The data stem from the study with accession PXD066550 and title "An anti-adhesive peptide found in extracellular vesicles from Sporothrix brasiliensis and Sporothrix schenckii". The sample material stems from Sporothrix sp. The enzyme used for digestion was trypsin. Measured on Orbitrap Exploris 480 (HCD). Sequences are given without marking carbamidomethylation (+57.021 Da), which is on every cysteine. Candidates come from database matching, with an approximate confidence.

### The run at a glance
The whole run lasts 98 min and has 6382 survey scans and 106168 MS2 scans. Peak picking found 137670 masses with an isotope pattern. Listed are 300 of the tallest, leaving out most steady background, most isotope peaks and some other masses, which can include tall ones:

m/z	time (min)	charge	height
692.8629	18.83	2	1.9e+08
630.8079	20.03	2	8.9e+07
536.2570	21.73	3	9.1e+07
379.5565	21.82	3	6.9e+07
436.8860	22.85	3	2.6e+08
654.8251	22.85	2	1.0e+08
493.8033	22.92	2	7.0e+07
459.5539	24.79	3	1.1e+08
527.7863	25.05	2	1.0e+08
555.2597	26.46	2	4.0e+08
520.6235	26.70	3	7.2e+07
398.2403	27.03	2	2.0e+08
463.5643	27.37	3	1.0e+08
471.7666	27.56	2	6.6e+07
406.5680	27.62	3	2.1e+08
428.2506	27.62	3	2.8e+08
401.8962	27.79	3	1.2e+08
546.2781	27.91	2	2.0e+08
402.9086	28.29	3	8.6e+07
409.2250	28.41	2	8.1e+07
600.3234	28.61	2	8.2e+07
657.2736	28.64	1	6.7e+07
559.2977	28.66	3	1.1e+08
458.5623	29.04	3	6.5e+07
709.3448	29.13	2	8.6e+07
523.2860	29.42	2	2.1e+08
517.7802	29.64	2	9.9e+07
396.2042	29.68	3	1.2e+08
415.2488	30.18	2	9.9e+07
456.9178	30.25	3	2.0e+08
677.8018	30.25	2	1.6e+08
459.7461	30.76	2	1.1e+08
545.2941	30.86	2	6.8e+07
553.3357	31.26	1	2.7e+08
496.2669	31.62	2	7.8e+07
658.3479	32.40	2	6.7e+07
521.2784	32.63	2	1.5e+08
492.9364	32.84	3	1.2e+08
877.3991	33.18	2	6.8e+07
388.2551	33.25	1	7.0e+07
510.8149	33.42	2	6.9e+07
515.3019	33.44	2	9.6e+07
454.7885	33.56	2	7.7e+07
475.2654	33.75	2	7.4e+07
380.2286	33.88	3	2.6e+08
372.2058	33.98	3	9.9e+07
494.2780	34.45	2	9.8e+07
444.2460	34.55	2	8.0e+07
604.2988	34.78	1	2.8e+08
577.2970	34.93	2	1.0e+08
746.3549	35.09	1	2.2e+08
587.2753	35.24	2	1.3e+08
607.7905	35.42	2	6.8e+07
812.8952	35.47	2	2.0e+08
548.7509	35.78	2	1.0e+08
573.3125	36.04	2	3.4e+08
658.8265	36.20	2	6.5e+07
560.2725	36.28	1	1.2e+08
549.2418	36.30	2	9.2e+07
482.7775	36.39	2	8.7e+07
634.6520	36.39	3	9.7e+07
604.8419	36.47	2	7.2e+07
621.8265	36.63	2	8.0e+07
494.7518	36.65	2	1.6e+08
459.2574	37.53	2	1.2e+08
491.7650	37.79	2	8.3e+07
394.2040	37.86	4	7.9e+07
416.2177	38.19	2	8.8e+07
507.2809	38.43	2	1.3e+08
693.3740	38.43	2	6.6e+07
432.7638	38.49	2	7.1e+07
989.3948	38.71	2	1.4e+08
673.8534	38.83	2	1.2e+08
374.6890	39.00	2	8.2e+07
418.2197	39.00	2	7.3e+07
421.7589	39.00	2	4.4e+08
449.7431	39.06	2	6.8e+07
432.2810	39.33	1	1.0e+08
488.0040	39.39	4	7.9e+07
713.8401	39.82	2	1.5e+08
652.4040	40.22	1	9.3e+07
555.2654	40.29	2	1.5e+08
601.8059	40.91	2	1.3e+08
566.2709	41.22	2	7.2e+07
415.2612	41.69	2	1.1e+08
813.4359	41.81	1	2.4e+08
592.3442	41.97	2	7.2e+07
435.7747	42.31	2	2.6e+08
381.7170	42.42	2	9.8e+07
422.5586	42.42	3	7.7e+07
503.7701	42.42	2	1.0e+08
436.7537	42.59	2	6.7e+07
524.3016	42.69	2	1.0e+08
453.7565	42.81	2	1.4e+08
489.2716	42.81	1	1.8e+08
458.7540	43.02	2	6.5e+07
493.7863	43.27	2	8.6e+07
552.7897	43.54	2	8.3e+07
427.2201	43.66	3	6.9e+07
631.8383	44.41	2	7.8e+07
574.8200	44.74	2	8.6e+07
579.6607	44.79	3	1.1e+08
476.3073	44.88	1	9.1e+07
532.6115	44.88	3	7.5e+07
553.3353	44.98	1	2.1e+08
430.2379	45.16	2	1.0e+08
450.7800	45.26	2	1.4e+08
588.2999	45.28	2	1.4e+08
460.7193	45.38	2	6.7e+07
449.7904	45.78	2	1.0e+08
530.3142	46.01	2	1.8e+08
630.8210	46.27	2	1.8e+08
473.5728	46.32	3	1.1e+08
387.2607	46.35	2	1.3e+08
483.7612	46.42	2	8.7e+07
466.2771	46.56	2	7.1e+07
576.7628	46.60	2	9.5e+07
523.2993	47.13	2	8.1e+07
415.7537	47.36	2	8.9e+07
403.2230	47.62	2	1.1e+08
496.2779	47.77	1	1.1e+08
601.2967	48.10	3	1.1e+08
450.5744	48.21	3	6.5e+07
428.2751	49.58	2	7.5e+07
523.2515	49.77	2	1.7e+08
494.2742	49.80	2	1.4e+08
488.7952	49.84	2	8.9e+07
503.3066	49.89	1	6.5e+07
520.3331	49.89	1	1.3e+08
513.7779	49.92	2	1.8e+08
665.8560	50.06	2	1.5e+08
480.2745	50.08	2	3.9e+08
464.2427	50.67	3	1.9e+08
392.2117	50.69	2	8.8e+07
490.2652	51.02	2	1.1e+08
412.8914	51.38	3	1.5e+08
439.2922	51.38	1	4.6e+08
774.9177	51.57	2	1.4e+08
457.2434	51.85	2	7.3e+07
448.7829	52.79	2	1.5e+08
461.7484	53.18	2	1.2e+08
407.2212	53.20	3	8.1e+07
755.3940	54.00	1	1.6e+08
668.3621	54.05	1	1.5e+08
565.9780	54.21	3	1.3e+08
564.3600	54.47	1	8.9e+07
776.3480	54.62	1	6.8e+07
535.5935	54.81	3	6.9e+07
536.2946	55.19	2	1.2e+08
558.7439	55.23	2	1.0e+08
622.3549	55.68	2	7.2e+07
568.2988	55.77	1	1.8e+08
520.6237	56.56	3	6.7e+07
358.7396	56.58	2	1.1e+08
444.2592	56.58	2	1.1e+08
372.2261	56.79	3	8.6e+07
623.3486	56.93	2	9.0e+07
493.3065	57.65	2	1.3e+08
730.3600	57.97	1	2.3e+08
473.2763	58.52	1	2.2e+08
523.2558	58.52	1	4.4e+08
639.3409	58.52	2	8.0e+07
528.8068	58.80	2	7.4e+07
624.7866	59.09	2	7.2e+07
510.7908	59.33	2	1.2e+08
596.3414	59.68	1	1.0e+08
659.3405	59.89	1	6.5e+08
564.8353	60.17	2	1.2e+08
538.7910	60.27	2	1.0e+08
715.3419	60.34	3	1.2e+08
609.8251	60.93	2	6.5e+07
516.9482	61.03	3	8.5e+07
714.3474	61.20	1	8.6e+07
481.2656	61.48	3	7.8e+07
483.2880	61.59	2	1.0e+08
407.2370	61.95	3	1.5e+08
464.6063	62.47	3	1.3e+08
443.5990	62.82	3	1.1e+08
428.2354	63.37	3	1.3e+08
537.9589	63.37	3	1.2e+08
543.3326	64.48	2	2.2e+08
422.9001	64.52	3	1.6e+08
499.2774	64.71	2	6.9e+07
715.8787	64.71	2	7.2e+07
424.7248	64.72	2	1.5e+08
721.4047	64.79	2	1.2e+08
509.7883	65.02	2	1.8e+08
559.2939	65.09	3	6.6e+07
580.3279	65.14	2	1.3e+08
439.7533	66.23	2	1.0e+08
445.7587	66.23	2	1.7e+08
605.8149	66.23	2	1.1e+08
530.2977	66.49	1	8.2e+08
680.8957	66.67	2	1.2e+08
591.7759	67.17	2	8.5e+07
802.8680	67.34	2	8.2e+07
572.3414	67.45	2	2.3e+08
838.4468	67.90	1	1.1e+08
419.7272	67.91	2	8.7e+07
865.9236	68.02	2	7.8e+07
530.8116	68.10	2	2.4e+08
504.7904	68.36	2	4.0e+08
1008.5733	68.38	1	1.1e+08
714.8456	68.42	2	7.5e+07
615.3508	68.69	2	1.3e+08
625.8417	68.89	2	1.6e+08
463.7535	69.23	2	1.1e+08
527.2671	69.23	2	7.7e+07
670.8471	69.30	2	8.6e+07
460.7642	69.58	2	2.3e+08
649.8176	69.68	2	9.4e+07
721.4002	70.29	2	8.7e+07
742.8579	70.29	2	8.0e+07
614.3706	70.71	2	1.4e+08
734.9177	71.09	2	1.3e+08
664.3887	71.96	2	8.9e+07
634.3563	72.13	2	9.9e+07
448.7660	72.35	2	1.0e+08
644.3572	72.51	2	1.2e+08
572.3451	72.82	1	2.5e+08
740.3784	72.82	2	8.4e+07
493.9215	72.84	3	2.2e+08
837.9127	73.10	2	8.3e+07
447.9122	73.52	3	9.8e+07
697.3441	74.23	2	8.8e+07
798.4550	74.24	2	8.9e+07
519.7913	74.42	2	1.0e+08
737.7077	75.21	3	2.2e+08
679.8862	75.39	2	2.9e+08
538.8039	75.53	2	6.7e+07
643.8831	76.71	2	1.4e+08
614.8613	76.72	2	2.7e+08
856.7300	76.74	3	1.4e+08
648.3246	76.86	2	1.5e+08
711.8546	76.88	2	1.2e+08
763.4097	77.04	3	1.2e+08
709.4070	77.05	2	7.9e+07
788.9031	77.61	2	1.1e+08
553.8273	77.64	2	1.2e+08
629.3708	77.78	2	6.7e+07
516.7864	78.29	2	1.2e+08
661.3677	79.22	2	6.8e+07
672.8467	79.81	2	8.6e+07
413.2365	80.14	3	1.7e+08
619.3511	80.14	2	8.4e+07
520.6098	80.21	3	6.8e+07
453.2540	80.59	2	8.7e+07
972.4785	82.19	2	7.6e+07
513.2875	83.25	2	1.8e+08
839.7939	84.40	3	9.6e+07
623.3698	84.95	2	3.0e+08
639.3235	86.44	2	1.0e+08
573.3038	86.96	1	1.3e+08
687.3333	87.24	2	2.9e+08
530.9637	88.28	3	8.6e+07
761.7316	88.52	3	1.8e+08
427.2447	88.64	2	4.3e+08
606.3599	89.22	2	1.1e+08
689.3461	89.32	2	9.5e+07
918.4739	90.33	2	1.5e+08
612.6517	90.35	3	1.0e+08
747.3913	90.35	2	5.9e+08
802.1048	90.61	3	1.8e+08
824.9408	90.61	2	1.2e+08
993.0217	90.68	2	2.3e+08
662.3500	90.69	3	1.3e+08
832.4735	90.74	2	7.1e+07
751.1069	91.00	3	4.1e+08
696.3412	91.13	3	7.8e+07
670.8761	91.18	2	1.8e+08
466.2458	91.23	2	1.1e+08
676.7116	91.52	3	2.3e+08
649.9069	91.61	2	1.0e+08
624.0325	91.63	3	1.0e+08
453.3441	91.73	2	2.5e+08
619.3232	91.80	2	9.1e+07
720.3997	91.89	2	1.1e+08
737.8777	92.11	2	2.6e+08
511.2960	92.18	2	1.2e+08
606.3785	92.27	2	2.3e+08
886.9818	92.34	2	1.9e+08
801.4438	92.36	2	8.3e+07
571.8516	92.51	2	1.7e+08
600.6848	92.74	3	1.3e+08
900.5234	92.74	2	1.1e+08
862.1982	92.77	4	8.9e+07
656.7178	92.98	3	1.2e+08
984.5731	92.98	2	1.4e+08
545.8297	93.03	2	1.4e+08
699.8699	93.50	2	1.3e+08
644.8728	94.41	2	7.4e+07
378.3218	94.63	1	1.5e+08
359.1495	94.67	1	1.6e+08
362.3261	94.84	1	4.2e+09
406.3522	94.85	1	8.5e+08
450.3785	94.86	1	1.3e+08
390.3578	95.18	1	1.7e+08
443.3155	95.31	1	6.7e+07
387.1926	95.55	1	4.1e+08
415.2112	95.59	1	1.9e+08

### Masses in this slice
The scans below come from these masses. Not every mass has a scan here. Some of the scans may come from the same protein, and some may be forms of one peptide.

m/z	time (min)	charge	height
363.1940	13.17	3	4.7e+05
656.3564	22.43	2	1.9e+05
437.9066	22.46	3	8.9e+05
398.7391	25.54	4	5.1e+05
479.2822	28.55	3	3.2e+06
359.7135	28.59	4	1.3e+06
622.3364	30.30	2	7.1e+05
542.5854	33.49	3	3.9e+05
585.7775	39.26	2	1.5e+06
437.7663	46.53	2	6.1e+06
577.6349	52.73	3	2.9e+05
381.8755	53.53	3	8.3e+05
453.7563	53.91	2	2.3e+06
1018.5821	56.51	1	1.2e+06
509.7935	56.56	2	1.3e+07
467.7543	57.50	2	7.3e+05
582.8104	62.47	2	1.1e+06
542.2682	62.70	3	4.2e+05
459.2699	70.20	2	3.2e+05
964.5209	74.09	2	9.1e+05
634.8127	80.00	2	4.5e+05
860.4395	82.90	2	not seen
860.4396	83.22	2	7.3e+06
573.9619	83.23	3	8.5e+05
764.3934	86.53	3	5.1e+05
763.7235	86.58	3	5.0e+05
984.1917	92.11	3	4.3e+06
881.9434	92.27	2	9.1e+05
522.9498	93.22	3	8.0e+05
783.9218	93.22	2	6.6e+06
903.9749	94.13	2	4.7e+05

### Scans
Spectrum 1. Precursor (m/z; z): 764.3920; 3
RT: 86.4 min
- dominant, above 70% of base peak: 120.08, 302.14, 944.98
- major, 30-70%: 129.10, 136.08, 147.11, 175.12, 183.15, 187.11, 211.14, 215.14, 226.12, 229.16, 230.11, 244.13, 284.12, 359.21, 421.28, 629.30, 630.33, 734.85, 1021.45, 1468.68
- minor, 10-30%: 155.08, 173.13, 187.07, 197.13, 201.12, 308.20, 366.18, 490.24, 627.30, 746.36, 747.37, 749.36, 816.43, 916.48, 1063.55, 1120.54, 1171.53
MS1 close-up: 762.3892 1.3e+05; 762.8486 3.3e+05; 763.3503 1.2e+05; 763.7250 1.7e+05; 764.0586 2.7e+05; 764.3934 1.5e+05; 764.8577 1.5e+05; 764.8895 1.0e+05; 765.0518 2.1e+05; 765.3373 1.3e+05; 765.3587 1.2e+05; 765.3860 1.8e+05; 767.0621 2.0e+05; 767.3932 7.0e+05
Ions assigned: y1 175.12, y3 359.21, y4 490.24, y5 627.30, y11 1171.53, y14 1468.68, y14++ 734.85, y18++ 944.98, b2 187.11, b3 302.14, b3-H2O 284.12, PPL internal 308.20
Candidates: {"VSDVPPLLPSIDGGDSIHMPSR isolated at M+2": 0.90}
Source protein: ML-like domain-containing protein (SEUCBS140593_002849, A0ABP0B9Y3, Sporothrix eucalyptigena)

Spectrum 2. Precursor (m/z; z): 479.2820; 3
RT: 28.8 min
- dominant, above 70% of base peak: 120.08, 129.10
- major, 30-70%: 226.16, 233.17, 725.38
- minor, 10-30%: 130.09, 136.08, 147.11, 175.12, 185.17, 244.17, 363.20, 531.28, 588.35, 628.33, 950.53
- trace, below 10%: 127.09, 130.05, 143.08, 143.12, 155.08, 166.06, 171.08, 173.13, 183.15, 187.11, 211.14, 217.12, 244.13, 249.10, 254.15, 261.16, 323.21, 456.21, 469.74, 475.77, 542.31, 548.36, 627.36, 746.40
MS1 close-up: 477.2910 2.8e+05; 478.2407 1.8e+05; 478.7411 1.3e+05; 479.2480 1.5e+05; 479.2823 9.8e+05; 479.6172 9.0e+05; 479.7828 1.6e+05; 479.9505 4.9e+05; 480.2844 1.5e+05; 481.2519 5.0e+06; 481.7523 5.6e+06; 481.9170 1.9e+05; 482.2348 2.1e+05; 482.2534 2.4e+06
Ions assigned: y1 147.11, y5 531.28, y6 628.33, y7 725.38, y7++ 363.20, y9 950.53, y9++ 475.77, y11++ 588.35, b2 261.16, y1-H2O 129.10, y1-NH3 130.09, a2 233.17, PG-CO internal 127.09, PG internal 155.08, IP-CO internal 183.15, IP internal 211.14, PK internal 226.16, PKP internal 323.21, PKPKP internal 548.36, imm(F) 120.08
Candidates: {"FIPKPKPPPGTEK": 0.99}
Source protein: H/ACA ribonucleoprotein complex subunit (GAR1_1, A0ABP0DQE0, Sporothrix epigloea)

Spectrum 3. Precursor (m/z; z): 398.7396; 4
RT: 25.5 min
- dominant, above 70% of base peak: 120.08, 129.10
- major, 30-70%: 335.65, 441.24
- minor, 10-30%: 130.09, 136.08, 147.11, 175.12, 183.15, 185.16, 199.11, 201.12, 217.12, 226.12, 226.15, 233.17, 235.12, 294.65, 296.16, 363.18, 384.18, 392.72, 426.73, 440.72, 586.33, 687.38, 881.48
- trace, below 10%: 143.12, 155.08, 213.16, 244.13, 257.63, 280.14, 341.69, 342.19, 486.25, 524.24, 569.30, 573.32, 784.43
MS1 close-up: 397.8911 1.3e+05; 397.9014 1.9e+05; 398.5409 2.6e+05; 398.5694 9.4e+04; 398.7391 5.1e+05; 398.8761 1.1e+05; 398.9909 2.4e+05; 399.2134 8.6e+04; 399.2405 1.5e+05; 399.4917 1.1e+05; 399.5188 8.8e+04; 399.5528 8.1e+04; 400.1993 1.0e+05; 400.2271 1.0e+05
Against scan 2, the neutral mass is about 156.11 Da heavier. Shifted by that mass, divided by the ion's charge: scan 2's y5 to 687.38 (y6 here), y6 to 784.43 (y7 here), y7 to 881.48 (y8 here), y7++ to 441.24 (y8++ here).
Ions assigned: y1 175.12, y6 687.38, y7 784.43, y7++ 392.72, y8 881.48, y8++ 441.24, a2 233.17, imm(F) 120.08
Candidates: {"FIPKPKPPPGTEKR": 0.90}
Source protein: H/ACA ribonucleoprotein complex subunit (GAR1_1, A0ABP0DQE0, Sporothrix epigloea)

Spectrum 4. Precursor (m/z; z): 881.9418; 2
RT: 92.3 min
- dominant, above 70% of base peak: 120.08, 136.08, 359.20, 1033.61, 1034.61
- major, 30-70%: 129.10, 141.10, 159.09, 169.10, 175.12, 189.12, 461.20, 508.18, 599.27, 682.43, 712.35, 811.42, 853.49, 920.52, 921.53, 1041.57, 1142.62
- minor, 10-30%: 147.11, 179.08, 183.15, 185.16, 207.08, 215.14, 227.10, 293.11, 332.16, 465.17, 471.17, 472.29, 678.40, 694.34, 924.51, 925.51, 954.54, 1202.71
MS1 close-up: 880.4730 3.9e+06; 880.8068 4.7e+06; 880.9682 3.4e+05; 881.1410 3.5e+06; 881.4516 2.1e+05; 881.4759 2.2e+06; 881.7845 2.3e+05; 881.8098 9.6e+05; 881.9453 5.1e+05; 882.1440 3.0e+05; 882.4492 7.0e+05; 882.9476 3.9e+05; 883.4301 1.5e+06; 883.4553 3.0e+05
Ions assigned: y1 175.12, y3 359.20, y4 472.29, y6 682.43, y8 853.49, y9 954.54, y10 1041.57, y11 1142.62, b1 207.08, b3 508.18, a1 179.08, imm(Y) 136.08, imm(W) 159.09
Candidates: {"(carb)-YWDITSTGNPILPSR": 0.90}
Source protein: Thioredoxin domain-containing protein (SEUCBS140593_005585, A0ABP0BXR9, Sporothrix eucalyptigena)

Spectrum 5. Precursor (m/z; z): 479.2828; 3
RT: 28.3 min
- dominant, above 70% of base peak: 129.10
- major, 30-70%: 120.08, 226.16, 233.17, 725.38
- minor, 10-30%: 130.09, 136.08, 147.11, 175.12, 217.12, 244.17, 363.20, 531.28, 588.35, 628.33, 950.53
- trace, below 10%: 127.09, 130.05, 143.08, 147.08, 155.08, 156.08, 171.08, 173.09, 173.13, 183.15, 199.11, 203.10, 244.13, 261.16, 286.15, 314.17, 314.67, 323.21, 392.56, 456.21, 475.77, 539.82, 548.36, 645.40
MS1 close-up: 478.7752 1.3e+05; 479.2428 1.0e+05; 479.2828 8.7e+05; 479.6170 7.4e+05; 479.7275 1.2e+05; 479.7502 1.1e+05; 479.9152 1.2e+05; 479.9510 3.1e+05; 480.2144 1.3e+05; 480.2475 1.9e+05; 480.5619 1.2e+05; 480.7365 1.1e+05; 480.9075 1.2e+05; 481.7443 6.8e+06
Same precursor as scan 2. Recurring here: that scan's y1, y5, y6, y7, y7++, y9, y9++ and y11++.
Ions assigned: y1 147.11, y5 531.28, y6 628.33, y6++ 314.67, y7 725.38, y7++ 363.20, y9 950.53, y9++ 475.77, y10++ 539.82, y11++ 588.35, y11+++ 392.56, b2 261.16, y1-H2O 129.10, y1-NH3 130.09, a2 233.17, PG-CO internal 127.09, PG internal 155.08, PK internal 226.16, PKP internal 323.21, PKPKP internal 548.36, imm(F) 120.08
Candidates: {"FIPKPKPPPGTEK": 0.99}
Source protein: H/ACA ribonucleoprotein complex subunit (GAR1_1, A0ABP0DQE0, Sporothrix epigloea)

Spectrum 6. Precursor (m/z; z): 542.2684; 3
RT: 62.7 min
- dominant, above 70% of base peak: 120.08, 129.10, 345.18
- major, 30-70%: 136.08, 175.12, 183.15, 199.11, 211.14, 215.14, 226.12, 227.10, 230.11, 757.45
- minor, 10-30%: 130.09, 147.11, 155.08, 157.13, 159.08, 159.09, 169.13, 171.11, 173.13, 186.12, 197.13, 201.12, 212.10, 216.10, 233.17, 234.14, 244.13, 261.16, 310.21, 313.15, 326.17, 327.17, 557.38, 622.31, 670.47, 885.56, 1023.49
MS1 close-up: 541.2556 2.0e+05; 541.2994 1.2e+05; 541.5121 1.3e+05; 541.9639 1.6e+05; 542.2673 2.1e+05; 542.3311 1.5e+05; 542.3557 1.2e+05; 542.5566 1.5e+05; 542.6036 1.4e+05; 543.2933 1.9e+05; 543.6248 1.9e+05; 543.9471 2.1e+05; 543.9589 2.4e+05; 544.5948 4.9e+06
Ions assigned: y1 175.12, y4 622.31, y7 1023.49, b2-H2O 155.08, b4-H2O 313.15, TGA-H2O internal 212.10, TGA internal 230.11, imm(F) 120.08, imm(Y) 136.08, imm(W) 159.09
Candidates: {"ATTGATVSQWYFHR": 0.60}
Source protein: Ctl transporter (SEUCBS140593_004379, A0ABP0BP23, Sporothrix eucalyptigena), if the peptide is right

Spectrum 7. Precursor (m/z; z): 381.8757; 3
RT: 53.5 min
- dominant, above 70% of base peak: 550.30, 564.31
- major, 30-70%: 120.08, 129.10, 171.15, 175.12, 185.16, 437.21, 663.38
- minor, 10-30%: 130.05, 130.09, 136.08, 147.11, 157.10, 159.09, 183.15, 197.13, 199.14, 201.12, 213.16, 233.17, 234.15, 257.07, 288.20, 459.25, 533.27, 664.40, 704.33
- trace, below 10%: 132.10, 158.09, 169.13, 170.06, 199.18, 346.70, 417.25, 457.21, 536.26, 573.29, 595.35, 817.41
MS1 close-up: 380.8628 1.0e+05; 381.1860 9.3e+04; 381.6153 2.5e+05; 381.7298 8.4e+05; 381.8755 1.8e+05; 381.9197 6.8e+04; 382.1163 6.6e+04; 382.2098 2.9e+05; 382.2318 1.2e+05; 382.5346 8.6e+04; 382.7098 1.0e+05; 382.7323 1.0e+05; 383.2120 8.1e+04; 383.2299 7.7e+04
Ions assigned: y1 175.12, y3 459.25, y4 573.29, y5 704.33, y6 817.41, b2 199.14, y1-NH3 158.09, a2 171.15, imm(F) 120.08
Candidates: {"VVQLMNFHR": 0.99}
Source protein: Inositol hexakisphosphate and diphosphoinositol-pentakisphosphate kinase (VIP1, A0ABP0DXB1, Sporothrix epigloea)

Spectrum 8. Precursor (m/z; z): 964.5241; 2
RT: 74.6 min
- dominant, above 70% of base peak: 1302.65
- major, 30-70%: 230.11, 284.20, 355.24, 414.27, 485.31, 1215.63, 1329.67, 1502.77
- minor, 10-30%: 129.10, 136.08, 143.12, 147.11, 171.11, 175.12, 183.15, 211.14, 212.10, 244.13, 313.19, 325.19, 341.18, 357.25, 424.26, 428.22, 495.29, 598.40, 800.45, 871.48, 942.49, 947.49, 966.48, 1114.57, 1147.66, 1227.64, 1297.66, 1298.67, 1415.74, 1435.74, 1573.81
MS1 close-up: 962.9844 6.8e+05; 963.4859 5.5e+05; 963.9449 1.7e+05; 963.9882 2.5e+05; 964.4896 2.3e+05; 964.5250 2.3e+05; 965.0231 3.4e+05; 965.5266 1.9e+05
Ions assigned: y1 147.11, y3 357.25, y4 414.27, y5 485.31, y6 598.40, y8 800.45, y9 871.48, y11 1114.57, y13 1302.65, y14 1415.74, y15 1502.77, y16 1573.81, b2 171.11, b3 284.20, b4 355.24, b13 1215.63, y1-H2O 129.10, b6-H2O 495.29, a2 143.12, PI-CO internal 183.15, PI internal 211.14, AAS-H2O internal 212.10, AAS internal 230.11
Candidates: {"AVIAASISTNEASDLAGPIK": 0.99}
Source protein: H/ACA ribonucleoprotein complex subunit 2 (SNU13, A0ABP0C907, Sporothrix eucalyptigena)

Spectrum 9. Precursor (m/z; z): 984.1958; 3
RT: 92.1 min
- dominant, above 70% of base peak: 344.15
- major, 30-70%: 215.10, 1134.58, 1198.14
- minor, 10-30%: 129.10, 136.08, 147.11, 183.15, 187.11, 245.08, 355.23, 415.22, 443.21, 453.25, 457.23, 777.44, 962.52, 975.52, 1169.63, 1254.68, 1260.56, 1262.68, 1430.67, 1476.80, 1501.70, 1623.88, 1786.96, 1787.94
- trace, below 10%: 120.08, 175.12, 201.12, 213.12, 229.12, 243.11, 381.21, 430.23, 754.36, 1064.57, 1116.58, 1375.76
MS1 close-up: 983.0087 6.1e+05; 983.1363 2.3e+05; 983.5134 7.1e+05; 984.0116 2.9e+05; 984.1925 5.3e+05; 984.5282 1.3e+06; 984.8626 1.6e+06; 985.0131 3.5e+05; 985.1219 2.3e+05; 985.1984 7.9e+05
Ions assigned: y1 147.11, y3 381.21, y11 1134.58, y12 1262.68, y13 1375.76, y14 1476.80, y15 1623.88, y16 1786.96, y19++ 1064.57, y21++ 1169.63, y22++ 1198.14, y23++ 1254.68, b2 215.10, b3 344.15, b4 443.21, y1-H2O 129.10, y11-H2O 1116.58, a2 187.11, a4 415.22, EV-CO internal 201.12, EV internal 229.12, NQ internal 243.11, DE internal 245.08, PINQ internal 453.25, DEVL internal 457.23, imm(F) 120.08, imm(Y) 136.08
Candidates: {"VDEVLGPINQVYFTIKPSEGIQAASFK": 0.99}
Source protein: H/ACA ribonucleoprotein complex subunit (GAR1_1, A0ABP0DQE0, Sporothrix epigloea)

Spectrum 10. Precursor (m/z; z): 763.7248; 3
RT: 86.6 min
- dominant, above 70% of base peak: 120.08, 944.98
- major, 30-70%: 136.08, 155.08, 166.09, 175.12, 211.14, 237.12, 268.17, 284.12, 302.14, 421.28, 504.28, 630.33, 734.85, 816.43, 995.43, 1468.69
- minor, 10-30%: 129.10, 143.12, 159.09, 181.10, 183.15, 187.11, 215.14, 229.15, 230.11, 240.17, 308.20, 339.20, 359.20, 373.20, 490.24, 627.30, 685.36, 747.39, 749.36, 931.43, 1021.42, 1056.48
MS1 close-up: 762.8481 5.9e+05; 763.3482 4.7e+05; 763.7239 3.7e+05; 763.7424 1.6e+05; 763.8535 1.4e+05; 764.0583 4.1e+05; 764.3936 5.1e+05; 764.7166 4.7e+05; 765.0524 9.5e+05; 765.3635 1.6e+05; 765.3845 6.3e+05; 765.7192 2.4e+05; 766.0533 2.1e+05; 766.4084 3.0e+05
Ions assigned: y1 175.12, y3 359.20, y4 490.24, y5 627.30, y14 1468.69, y14++ 734.85, y18++ 944.98, b2 187.11, b3 302.14, b3-H2O 284.12, PPL internal 308.20, PPLL internal 421.28
Candidates: {"VSDVPPLLPSIDGGDSIHMPSR": 0.90}
Source protein: ML-like domain-containing protein (SEUCBS140593_002849, A0ABP0B9Y3, Sporothrix eucalyptigena)

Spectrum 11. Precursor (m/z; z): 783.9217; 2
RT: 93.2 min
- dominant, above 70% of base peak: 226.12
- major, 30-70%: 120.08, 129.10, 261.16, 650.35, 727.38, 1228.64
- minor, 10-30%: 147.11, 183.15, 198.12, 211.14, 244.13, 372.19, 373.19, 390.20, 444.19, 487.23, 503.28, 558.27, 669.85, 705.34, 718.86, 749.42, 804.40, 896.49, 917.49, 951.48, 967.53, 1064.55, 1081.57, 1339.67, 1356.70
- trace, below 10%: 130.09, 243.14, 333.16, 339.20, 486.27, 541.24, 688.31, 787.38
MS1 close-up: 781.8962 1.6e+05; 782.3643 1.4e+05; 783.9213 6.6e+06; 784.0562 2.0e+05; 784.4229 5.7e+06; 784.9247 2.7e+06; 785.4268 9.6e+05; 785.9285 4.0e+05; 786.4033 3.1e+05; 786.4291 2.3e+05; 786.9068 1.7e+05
Ions assigned: y1 147.11, y2 261.16, y3 390.20, y4 503.28, y5 650.35, y6 749.42, y7 896.49, y8 967.53, y9 1081.57, y10 1228.64, y11 1356.70, y12++ 727.38, b2 211.14, b3 339.20, b4 486.27, b8 917.49, b9 1064.55, y1-H2O 129.10, y1-NH3 130.09, y2-H2O 243.14, y2-NH3 244.13, y3-H2O 372.19, y11-NH3 1339.67, y11-H2O++ 669.85, y12-NH3++ 718.86, a2 183.15, PQ-CO internal 198.12, PQ internal 226.12, FNA internal 333.16, PQFN internal 487.23, PQFNA internal 558.27, PQFNAF internal 705.34, imm(F) 120.08
Candidates: {"IPQFNAFVFLENK": 0.99}
Source protein: H/ACA ribonucleoprotein complex subunit (GAR1_1, A0ABP0DQE0, Sporothrix epigloea)

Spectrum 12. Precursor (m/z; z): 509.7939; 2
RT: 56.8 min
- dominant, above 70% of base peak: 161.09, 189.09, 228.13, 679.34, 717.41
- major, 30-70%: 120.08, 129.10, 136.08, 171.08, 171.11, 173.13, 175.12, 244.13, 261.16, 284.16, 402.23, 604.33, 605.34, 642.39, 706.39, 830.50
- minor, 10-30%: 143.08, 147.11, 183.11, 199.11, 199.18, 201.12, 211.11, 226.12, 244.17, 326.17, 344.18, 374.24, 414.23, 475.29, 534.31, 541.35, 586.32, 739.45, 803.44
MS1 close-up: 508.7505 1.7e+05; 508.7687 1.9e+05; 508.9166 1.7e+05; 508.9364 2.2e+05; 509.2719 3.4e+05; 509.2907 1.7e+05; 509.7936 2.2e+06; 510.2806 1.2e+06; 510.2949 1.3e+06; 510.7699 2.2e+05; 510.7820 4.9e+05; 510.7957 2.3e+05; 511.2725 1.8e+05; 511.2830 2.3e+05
Ions assigned: y1 147.11, y2 261.16, y3 374.24, y4 475.29, y5 604.33, y6 717.41, y7 830.50, b2 189.09, y1-H2O 129.10, y2-NH3 244.13, y5-H2O 586.32, b2-H2O 171.08, b3-H2O 284.16, a2 161.09, SI-CO internal 173.13, SI-H2O internal 183.11, SI internal 201.12, LN internal 228.13, LET-H2O internal 326.17, LET internal 344.18
Candidates: {"TSILETLNK": 0.99}
Source protein: Thioredoxin domain-containing protein (SEUCBS140593_005585, A0ABP0BXR9, Sporothrix eucalyptigena)

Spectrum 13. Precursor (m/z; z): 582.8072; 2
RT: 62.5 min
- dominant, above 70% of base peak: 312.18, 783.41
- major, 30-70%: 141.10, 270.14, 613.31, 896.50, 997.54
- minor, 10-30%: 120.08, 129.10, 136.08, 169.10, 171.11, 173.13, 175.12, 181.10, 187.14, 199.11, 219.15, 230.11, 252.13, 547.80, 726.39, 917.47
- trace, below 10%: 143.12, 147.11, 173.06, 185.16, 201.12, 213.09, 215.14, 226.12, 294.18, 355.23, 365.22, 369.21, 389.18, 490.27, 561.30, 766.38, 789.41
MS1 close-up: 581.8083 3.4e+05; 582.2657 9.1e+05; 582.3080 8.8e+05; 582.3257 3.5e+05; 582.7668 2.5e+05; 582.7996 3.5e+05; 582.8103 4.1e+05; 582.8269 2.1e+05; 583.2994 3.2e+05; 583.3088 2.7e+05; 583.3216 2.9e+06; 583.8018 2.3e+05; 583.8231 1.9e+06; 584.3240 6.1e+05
Ions assigned: y1 175.12, y4 490.27, y5 561.30, y7 789.41, y8 917.47, a2 219.15, imm(F) 120.08
Candidates: {"FVQDLADSLR isolated at M+1": 0.85}
Source protein: 5'-3' exoribonuclease 1 (exo2, A0ABP0APX2, Sporothrix eucalyptigena)

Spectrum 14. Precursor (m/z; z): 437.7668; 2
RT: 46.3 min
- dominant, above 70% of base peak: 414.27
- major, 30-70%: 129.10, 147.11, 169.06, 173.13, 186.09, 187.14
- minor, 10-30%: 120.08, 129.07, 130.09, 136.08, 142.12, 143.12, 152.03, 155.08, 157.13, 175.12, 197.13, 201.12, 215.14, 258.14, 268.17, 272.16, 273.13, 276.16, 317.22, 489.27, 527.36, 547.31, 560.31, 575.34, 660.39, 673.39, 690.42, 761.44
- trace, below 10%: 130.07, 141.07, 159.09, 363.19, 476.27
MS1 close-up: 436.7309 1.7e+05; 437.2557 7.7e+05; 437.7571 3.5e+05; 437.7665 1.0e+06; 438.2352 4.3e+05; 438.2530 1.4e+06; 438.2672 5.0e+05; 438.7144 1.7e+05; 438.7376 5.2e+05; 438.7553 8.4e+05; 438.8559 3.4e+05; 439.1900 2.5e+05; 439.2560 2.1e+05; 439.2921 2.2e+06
Ions assigned: y1 147.11, y2 276.16, y5 547.31, y6 660.39, y7 761.44, b2 215.14, y1-H2O 129.10, y1-NH3 130.09, y2-H2O 258.14, b2-H2O 197.13, a2 187.14
Candidates: {"LTISAIEK": 0.98}
Source protein: Thioredoxin domain-containing protein (SEUCBS140593_005585, A0ABP0BXR9, Sporothrix eucalyptigena)

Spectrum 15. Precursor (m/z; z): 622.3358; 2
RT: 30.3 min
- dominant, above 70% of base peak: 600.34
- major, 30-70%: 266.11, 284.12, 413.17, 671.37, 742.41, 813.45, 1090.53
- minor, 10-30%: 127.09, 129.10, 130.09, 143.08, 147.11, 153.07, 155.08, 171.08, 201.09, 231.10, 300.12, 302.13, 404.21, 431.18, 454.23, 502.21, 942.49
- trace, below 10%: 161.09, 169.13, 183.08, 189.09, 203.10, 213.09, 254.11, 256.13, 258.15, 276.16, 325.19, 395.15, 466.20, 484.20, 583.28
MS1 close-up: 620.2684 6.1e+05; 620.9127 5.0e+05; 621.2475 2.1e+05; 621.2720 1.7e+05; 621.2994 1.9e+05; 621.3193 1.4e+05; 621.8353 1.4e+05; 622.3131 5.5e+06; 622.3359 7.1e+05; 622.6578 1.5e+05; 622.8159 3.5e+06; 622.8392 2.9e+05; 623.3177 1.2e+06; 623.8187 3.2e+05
Ions assigned: y1 147.11, b2 189.09, b6 583.28, y1-H2O 129.10, y1-NH3 130.09, y2-NH3 258.15, b2-H2O 171.08, b5-H2O 466.20, a2 161.09
Candidates: {"STASHVVSISQK": 0.70}
Source protein: NADH dehydrogenase (SEUCBS140593_004690, A0ABP0BRI8, Sporothrix eucalyptigena), if the peptide is right

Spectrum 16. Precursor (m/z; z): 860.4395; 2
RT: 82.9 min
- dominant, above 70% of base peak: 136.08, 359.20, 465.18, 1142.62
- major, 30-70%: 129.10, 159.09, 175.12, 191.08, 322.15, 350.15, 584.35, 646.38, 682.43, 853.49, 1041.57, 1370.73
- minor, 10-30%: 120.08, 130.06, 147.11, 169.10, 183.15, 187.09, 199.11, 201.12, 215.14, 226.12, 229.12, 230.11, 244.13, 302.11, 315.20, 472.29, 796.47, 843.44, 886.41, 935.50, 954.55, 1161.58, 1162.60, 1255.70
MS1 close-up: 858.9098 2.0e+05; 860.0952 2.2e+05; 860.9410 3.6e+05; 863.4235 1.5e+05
Compared with scan 4, the neutral mass is about 43.00 Da lighter. Recurring here: scan 4's y1, y3, y4, y6, y8, y10 and y11. Shifted by that mass: that scan's b3 to 465.18.
Ions assigned: y1 175.12, y3 359.20, y4 472.29, y6 682.43, y7 796.47, y8 853.49, y10 1041.57, y11 1142.62, y12 1255.70, y13 1370.73, b2 350.15, b3 465.18, a2 322.15, DI-CO internal 201.12, IT internal 215.14, DI internal 229.12, WD internal 302.11, imm(Y) 136.08, imm(W) 159.09
Candidates: {"YWDITSTGNPILPSR": 0.99}
Source protein: Thioredoxin domain-containing protein (SEUCBS140593_005585, A0ABP0BXR9, Sporothrix eucalyptigena)

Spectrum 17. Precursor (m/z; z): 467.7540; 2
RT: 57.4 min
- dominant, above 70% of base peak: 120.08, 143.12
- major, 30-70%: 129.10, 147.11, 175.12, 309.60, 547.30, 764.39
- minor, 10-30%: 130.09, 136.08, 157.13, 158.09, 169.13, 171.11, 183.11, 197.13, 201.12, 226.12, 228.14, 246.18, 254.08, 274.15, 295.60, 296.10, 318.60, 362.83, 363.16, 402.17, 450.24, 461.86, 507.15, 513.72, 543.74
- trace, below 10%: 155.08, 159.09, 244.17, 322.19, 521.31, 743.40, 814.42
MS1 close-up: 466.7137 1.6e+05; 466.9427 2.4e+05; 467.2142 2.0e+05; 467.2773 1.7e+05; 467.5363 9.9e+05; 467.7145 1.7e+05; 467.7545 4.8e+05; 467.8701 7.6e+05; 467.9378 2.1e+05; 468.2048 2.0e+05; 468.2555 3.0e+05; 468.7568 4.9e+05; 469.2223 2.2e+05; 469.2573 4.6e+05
Ions assigned: y1 147.11, y4 521.31, y7 764.39, b2 171.11, b3 228.14, y1-H2O 129.10, y1-NH3 130.09, a2 143.12, imm(F) 120.08
Candidates: {"GLGADLNFK": 0.98}
Source protein: 5'-3' exoribonuclease 1 (exo2, A0ABP0APX2, Sporothrix eucalyptigena)

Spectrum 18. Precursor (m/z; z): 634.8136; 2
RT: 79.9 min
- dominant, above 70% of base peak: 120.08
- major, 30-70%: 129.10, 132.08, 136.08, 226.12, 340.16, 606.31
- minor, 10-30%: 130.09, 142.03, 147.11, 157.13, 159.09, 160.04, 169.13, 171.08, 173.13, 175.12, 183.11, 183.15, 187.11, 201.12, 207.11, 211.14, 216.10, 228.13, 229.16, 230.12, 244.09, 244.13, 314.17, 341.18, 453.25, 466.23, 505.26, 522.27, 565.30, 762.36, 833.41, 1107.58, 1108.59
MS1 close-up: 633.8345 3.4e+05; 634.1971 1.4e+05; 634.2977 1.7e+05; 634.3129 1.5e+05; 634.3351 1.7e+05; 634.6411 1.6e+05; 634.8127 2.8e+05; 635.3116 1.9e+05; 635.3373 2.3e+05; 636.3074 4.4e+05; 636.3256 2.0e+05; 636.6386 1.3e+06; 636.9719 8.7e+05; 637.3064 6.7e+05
Ions assigned: y1 147.11, y4 466.23, y5 565.30, b2 244.09, y1-H2O 129.10, y1-NH3 130.09, y2-H2O 244.13, a2 216.10, DVV internal 314.17, imm(F) 120.08
Candidates: {"NEFDVVVFGDK": 0.90}
Source protein: Inositol hexakisphosphate and diphosphoinositol-pentakisphosphate kinase (VIP1, A0ABP0DXB1, Sporothrix epigloea)

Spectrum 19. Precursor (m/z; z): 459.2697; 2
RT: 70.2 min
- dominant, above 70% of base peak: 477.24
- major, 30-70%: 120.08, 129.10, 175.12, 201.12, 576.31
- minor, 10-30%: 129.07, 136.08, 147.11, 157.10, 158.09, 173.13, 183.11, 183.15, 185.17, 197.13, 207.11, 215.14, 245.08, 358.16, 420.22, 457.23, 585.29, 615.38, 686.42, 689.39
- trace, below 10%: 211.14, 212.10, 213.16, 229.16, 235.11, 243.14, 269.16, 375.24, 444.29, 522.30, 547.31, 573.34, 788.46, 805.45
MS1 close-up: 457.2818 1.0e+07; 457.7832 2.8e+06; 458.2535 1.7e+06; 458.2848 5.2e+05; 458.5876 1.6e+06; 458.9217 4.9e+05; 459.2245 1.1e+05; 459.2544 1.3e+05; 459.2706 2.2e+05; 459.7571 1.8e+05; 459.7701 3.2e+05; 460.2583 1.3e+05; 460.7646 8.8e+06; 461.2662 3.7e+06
Ions assigned: -
Candidates: no peptide assigned

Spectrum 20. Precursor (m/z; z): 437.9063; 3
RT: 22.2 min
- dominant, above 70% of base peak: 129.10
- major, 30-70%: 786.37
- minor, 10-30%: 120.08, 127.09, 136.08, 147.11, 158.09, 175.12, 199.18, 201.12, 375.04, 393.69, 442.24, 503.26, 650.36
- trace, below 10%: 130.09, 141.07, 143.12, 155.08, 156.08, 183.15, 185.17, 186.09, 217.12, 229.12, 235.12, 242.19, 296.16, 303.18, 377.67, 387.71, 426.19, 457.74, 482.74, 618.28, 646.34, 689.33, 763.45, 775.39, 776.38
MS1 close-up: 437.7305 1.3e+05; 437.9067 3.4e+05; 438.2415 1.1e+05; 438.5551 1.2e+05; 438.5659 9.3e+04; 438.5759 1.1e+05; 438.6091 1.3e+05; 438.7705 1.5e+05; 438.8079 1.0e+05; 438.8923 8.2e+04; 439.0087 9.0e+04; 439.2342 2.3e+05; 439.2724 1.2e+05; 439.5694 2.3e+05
Ions assigned: y1 175.12, y2 303.18, y4 503.26, y5 618.28, y6 689.33, y7 786.37, y7++ 393.69, y8++ 457.74, b2 186.09, a2 158.09
Candidates: {"NAVLKPADAEQR": 0.99}
Source protein: 5'-3' exoribonuclease 1 (exo2, A0ABP0APX2, Sporothrix eucalyptigena)

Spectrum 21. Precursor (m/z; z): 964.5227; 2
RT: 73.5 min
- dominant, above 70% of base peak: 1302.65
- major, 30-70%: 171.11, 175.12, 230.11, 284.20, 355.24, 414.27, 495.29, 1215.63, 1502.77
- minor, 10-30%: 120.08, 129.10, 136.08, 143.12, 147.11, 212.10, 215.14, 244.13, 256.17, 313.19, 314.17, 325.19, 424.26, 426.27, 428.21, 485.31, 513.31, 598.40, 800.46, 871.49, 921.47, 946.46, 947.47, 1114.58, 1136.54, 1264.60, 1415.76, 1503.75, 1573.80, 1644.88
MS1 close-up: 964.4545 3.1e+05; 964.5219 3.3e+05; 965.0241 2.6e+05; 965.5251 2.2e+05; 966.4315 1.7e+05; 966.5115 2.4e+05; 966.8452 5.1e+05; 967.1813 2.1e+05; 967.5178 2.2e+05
Same precursor as scan 8. Recurring here: scan 8's y6, y8, y9, y11, y13, y14, y15 and y16.
Ions assigned: y1 147.11, y4 414.27, y5 485.31, y6 598.40, y8 800.46, y9 871.49, y11 1114.58, y13 1302.65, y14 1415.76, y15 1502.77, y16 1573.80, y17 1644.88, b2 171.11, b3 284.20, b4 355.24, b5 426.27, b6 513.31, b13 1215.63, y1-H2O 129.10, b6-H2O 495.29, a2 143.12, AAS-H2O internal 212.10, AAS internal 230.11, IAA internal 256.17
Candidates: {"AVIAASISTNEASDLAGPIK": 0.99}
Source protein: H/ACA ribonucleoprotein complex subunit 2 (SNU13, A0ABP0C907, Sporothrix eucalyptigena)

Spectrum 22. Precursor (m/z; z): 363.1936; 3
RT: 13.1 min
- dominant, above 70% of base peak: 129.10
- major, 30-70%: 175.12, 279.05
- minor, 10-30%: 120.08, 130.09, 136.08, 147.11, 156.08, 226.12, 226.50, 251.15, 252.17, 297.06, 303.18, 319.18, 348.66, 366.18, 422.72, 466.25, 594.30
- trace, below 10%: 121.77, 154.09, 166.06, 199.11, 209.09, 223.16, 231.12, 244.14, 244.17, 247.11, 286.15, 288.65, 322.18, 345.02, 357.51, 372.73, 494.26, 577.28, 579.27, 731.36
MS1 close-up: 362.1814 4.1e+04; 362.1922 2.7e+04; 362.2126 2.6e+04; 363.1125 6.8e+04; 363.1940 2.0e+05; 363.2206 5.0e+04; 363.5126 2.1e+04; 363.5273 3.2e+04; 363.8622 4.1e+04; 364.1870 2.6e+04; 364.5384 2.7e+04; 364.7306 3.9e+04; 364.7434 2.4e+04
Ions assigned: y1 175.12, y2 303.18, y3 466.25, y4 594.30, y5 731.36, y5++ 366.18, y6++ 422.72, b4 494.26, y2-NH3 286.15, y4-NH3 577.28, b2-H2O 226.12, p-NH3+++ 357.51, imm(Y) 136.08
Candidates: {"DKLHQYQR": 0.99}
Source protein: Vacuolar protein sorting-associated protein 20 (VPS20, A0ABP0CA14, Sporothrix eucalyptigena)

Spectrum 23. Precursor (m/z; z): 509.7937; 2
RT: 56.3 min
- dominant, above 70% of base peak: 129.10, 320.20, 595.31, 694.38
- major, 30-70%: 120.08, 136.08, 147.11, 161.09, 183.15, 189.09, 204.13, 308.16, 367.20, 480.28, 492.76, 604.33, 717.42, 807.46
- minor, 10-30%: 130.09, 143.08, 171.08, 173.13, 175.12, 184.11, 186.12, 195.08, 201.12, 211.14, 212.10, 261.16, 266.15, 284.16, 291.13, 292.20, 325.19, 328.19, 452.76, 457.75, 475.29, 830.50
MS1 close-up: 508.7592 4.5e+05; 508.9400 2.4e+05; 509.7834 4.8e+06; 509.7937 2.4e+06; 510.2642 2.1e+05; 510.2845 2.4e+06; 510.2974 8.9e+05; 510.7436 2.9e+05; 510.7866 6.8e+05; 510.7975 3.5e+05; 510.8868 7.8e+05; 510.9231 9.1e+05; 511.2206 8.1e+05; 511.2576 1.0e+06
Same precursor as scan 12. Shared peaks include scan 12's b2, y1, y2, y4, y5, y6 and y7.
Ions assigned: y1 147.11, y2 261.16, y4 475.29, y5 604.33, y6 717.42, y7 830.50, b2 189.09, y1-H2O 129.10, y1-NH3 130.09, b2-H2O 171.08, b3-H2O 284.16, a2 161.09
Candidates: {"TSILETLNK": 0.99}
Source protein: Thioredoxin domain-containing protein (SEUCBS140593_005585, A0ABP0BXR9, Sporothrix eucalyptigena)
Further peaks fit a co-eluting peptide: NPIVDLYGK, 2+, precursor 509.78. Ions: y2 204.13, b2 212.10, b3 325.19, y3 367.20, y4 480.28, y5 595.31, y6 694.38, y7 807.46

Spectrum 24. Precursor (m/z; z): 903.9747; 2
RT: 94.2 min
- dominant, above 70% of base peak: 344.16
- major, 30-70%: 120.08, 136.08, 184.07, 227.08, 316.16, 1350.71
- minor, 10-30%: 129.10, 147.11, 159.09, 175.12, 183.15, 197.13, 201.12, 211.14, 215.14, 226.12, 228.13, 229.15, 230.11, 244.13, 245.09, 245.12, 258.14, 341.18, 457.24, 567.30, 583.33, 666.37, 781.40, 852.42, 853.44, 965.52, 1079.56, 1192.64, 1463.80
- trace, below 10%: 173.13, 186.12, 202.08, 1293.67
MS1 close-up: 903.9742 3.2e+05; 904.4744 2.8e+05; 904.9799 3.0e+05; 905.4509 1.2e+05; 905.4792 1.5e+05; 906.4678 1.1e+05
Ions assigned: -
Candidates: no confident match

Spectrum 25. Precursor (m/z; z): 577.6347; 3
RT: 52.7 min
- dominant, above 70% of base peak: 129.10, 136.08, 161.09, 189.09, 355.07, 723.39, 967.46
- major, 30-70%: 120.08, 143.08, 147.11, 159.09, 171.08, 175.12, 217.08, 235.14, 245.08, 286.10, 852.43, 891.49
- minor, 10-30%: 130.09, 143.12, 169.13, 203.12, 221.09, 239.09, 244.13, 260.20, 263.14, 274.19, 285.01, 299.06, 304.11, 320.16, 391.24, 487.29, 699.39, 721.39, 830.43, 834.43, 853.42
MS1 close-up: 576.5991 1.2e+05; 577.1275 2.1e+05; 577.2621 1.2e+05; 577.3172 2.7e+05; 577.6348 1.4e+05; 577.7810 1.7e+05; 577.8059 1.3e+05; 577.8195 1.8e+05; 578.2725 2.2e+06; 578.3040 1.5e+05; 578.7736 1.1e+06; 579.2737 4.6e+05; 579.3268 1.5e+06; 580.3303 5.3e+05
Ions assigned: y1 175.12, y7 699.39, y8 830.43, b2 217.08, b3 304.11, b3-H2O 286.10, a2 189.09
Candidates: {"SESAGSIGVLMGGKPGQR": 0.85}
Source protein: ML-like domain-containing protein (SEUCBS140593_002849, A0ABP0B9Y3, Sporothrix eucalyptigena)

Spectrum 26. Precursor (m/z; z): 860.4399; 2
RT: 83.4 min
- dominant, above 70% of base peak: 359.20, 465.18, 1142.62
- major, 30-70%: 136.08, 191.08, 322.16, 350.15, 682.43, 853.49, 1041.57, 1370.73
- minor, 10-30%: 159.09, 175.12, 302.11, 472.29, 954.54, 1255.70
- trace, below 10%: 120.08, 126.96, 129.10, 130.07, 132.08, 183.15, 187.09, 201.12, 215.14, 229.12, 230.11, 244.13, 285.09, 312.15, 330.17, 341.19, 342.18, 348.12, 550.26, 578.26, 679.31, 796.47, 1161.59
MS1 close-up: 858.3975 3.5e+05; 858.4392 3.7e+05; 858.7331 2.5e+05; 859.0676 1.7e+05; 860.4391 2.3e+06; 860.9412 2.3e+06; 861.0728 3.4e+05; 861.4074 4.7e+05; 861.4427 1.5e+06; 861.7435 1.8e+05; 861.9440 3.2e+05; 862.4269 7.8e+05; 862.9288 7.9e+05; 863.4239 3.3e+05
Same precursor as scan 16. Recurring here: scan 16's y4, y6, y7, y8, y10, y11, y12 and y13.
Ions assigned: y1 175.12, y3 359.20, y4 472.29, y6 682.43, y7 796.47, y8 853.49, y9 954.54, y10 1041.57, y11 1142.62, y12 1255.70, y13 1370.73, b2 350.15, b3 465.18, b4 578.26, b5 679.31, y3-H2O 341.19, y3-NH3 342.18, a2 322.16, a4 550.26, DI-CO internal 201.12, IT internal 215.14, DI internal 229.12, WD internal 302.11, DIT-H2O internal 312.15, DIT internal 330.17, imm(Y) 136.08, imm(W) 159.09
Candidates: {"YWDITSTGNPILPSR": 0.99}
Source protein: Thioredoxin domain-containing protein (SEUCBS140593_005585, A0ABP0BXR9, Sporothrix eucalyptigena)

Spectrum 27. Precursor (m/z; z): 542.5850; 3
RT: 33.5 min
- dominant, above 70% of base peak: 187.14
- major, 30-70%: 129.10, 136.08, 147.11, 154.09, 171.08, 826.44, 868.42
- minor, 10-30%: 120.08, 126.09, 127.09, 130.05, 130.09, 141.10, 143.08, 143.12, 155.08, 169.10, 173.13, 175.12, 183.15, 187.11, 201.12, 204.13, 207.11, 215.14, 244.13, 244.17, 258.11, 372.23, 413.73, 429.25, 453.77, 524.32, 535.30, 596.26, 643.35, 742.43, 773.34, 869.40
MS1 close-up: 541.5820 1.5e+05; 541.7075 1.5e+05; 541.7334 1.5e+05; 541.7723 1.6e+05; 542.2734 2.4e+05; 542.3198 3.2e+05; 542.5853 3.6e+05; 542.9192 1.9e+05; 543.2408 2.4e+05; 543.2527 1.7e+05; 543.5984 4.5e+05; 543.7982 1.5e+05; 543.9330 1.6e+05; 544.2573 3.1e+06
Ions assigned: y1 175.12, y6 773.34, y10++ 596.26, a2 207.11, imm(Y) 136.08
Candidates: {"AYTVGPTYCHAETR": 0.60}
Source protein: Inositol hexakisphosphate and diphosphoinositol-pentakisphosphate kinase (VIP1, A0ABP0DXB1, Sporothrix epigloea), if the peptide is right

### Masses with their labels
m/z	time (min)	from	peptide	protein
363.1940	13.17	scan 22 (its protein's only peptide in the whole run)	DKLHQYQR	VPS20 (rests on one peptide)
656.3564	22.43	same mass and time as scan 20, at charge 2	NAVLKPADAEQR	exo2
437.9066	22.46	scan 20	NAVLKPADAEQR	exo2
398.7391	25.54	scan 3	FIPKPKPPPGTEKR	H/ACA ribonucleoprotein complex subunit (A0ABP0DQE0)
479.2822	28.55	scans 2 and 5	FIPKPKPPPGTEK	H/ACA ribonucleoprotein complex subunit (A0ABP0DQE0)
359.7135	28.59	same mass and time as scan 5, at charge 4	FIPKPKPPPGTEK	H/ACA ribonucleoprotein complex subunit (A0ABP0DQE0)
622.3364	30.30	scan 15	STASHVVSISQK (uncertain)	NADH dehydrogenase (A0ABP0BRI8), if the peptide is right
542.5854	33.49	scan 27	AYTVGPTYCHAETR (uncertain)	VIP1, if the peptide is right
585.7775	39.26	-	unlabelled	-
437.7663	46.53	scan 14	LTISAIEK	Thioredoxin domain-containing protein (A0ABP0BXR9)
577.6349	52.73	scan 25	SESAGSIGVLMGGKPGQR	ML-like domain-containing protein (A0ABP0B9Y3)
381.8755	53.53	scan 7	VVQLMNFHR	VIP1
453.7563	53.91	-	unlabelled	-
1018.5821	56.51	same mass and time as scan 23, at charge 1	TSILETLNK	Thioredoxin domain-containing protein (A0ABP0BXR9)
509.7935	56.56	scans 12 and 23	TSILETLNK	Thioredoxin domain-containing protein (A0ABP0BXR9)
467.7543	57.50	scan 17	GLGADLNFK	exo2
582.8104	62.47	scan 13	FVQDLADSLR isolated at M+1	exo2
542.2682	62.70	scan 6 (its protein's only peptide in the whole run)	ATTGATVSQWYFHR (uncertain)	Ctl transporter (A0ABP0BP23), if the peptide is right (rests on one peptide)
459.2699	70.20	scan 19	unlabelled	-
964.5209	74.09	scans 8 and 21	AVIAASISTNEASDLAGPIK	SNU13
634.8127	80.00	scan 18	NEFDVVVFGDK	VIP1
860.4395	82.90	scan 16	YWDITSTGNPILPSR	Thioredoxin domain-containing protein (A0ABP0BXR9)
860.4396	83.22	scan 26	YWDITSTGNPILPSR	Thioredoxin domain-containing protein (A0ABP0BXR9)
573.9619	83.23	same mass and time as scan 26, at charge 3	YWDITSTGNPILPSR	Thioredoxin domain-containing protein (A0ABP0BXR9)
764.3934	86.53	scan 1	VSDVPPLLPSIDGGDSIHMPSR isolated at M+2	ML-like domain-containing protein (A0ABP0B9Y3)
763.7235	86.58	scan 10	VSDVPPLLPSIDGGDSIHMPSR	ML-like domain-containing protein (A0ABP0B9Y3)
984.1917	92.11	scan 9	VDEVLGPINQVYFTIKPSEGIQAASFK	H/ACA ribonucleoprotein complex subunit (A0ABP0DQE0)
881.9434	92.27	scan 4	(carb)-YWDITSTGNPILPSR	Thioredoxin domain-containing protein (A0ABP0BXR9)
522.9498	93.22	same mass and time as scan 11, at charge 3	IPQFNAFVFLENK	H/ACA ribonucleoprotein complex subunit (A0ABP0DQE0)
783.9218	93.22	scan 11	IPQFNAFVFLENK	H/ACA ribonucleoprotein complex subunit (A0ABP0DQE0)
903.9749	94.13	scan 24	unlabelled	-

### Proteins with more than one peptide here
- Scans 1, 10 and 25: 2 peptides of ML-like domain-containing protein (SEUCBS140593_002849, A0ABP0B9Y3, Sporothrix eucalyptigena). These scans cover residues 659-676 and 1005-1026 of its 1211 residues.
- Scans 2, 3, 5, 9 and 11: 4 peptides of H/ACA ribonucleoprotein complex subunit (GAR1_1, A0ABP0DQE0, Sporothrix epigloea). These scans cover residues 61-73, 79-105 and 123-136 of its 223 residues.
- Scans 4, 12, 14, 16, 23 and 26: 3 peptides of Thioredoxin domain-containing protein (SEUCBS140593_005585, A0ABP0BXR9, Sporothrix eucalyptigena). These scans cover residues 678-701 and 713-720 of its 785 residues.
- Scans 7 and 18: 2 peptides of Inositol hexakisphosphate and diphosphoinositol-pentakisphosphate kinase (VIP1, A0ABP0DXB1, Sporothrix epigloea). These scans cover residues 214-224 and 1013-1021 of its 1569 residues. Scan 27 may belong here too.
- Scans 13, 17 and 20: 3 peptides of 5'-3' exoribonuclease 1 (exo2, A0ABP0APX2, Sporothrix eucalyptigena). These scans cover residues 467-476, 618-626 and 1186-1197 of its 1516 residues.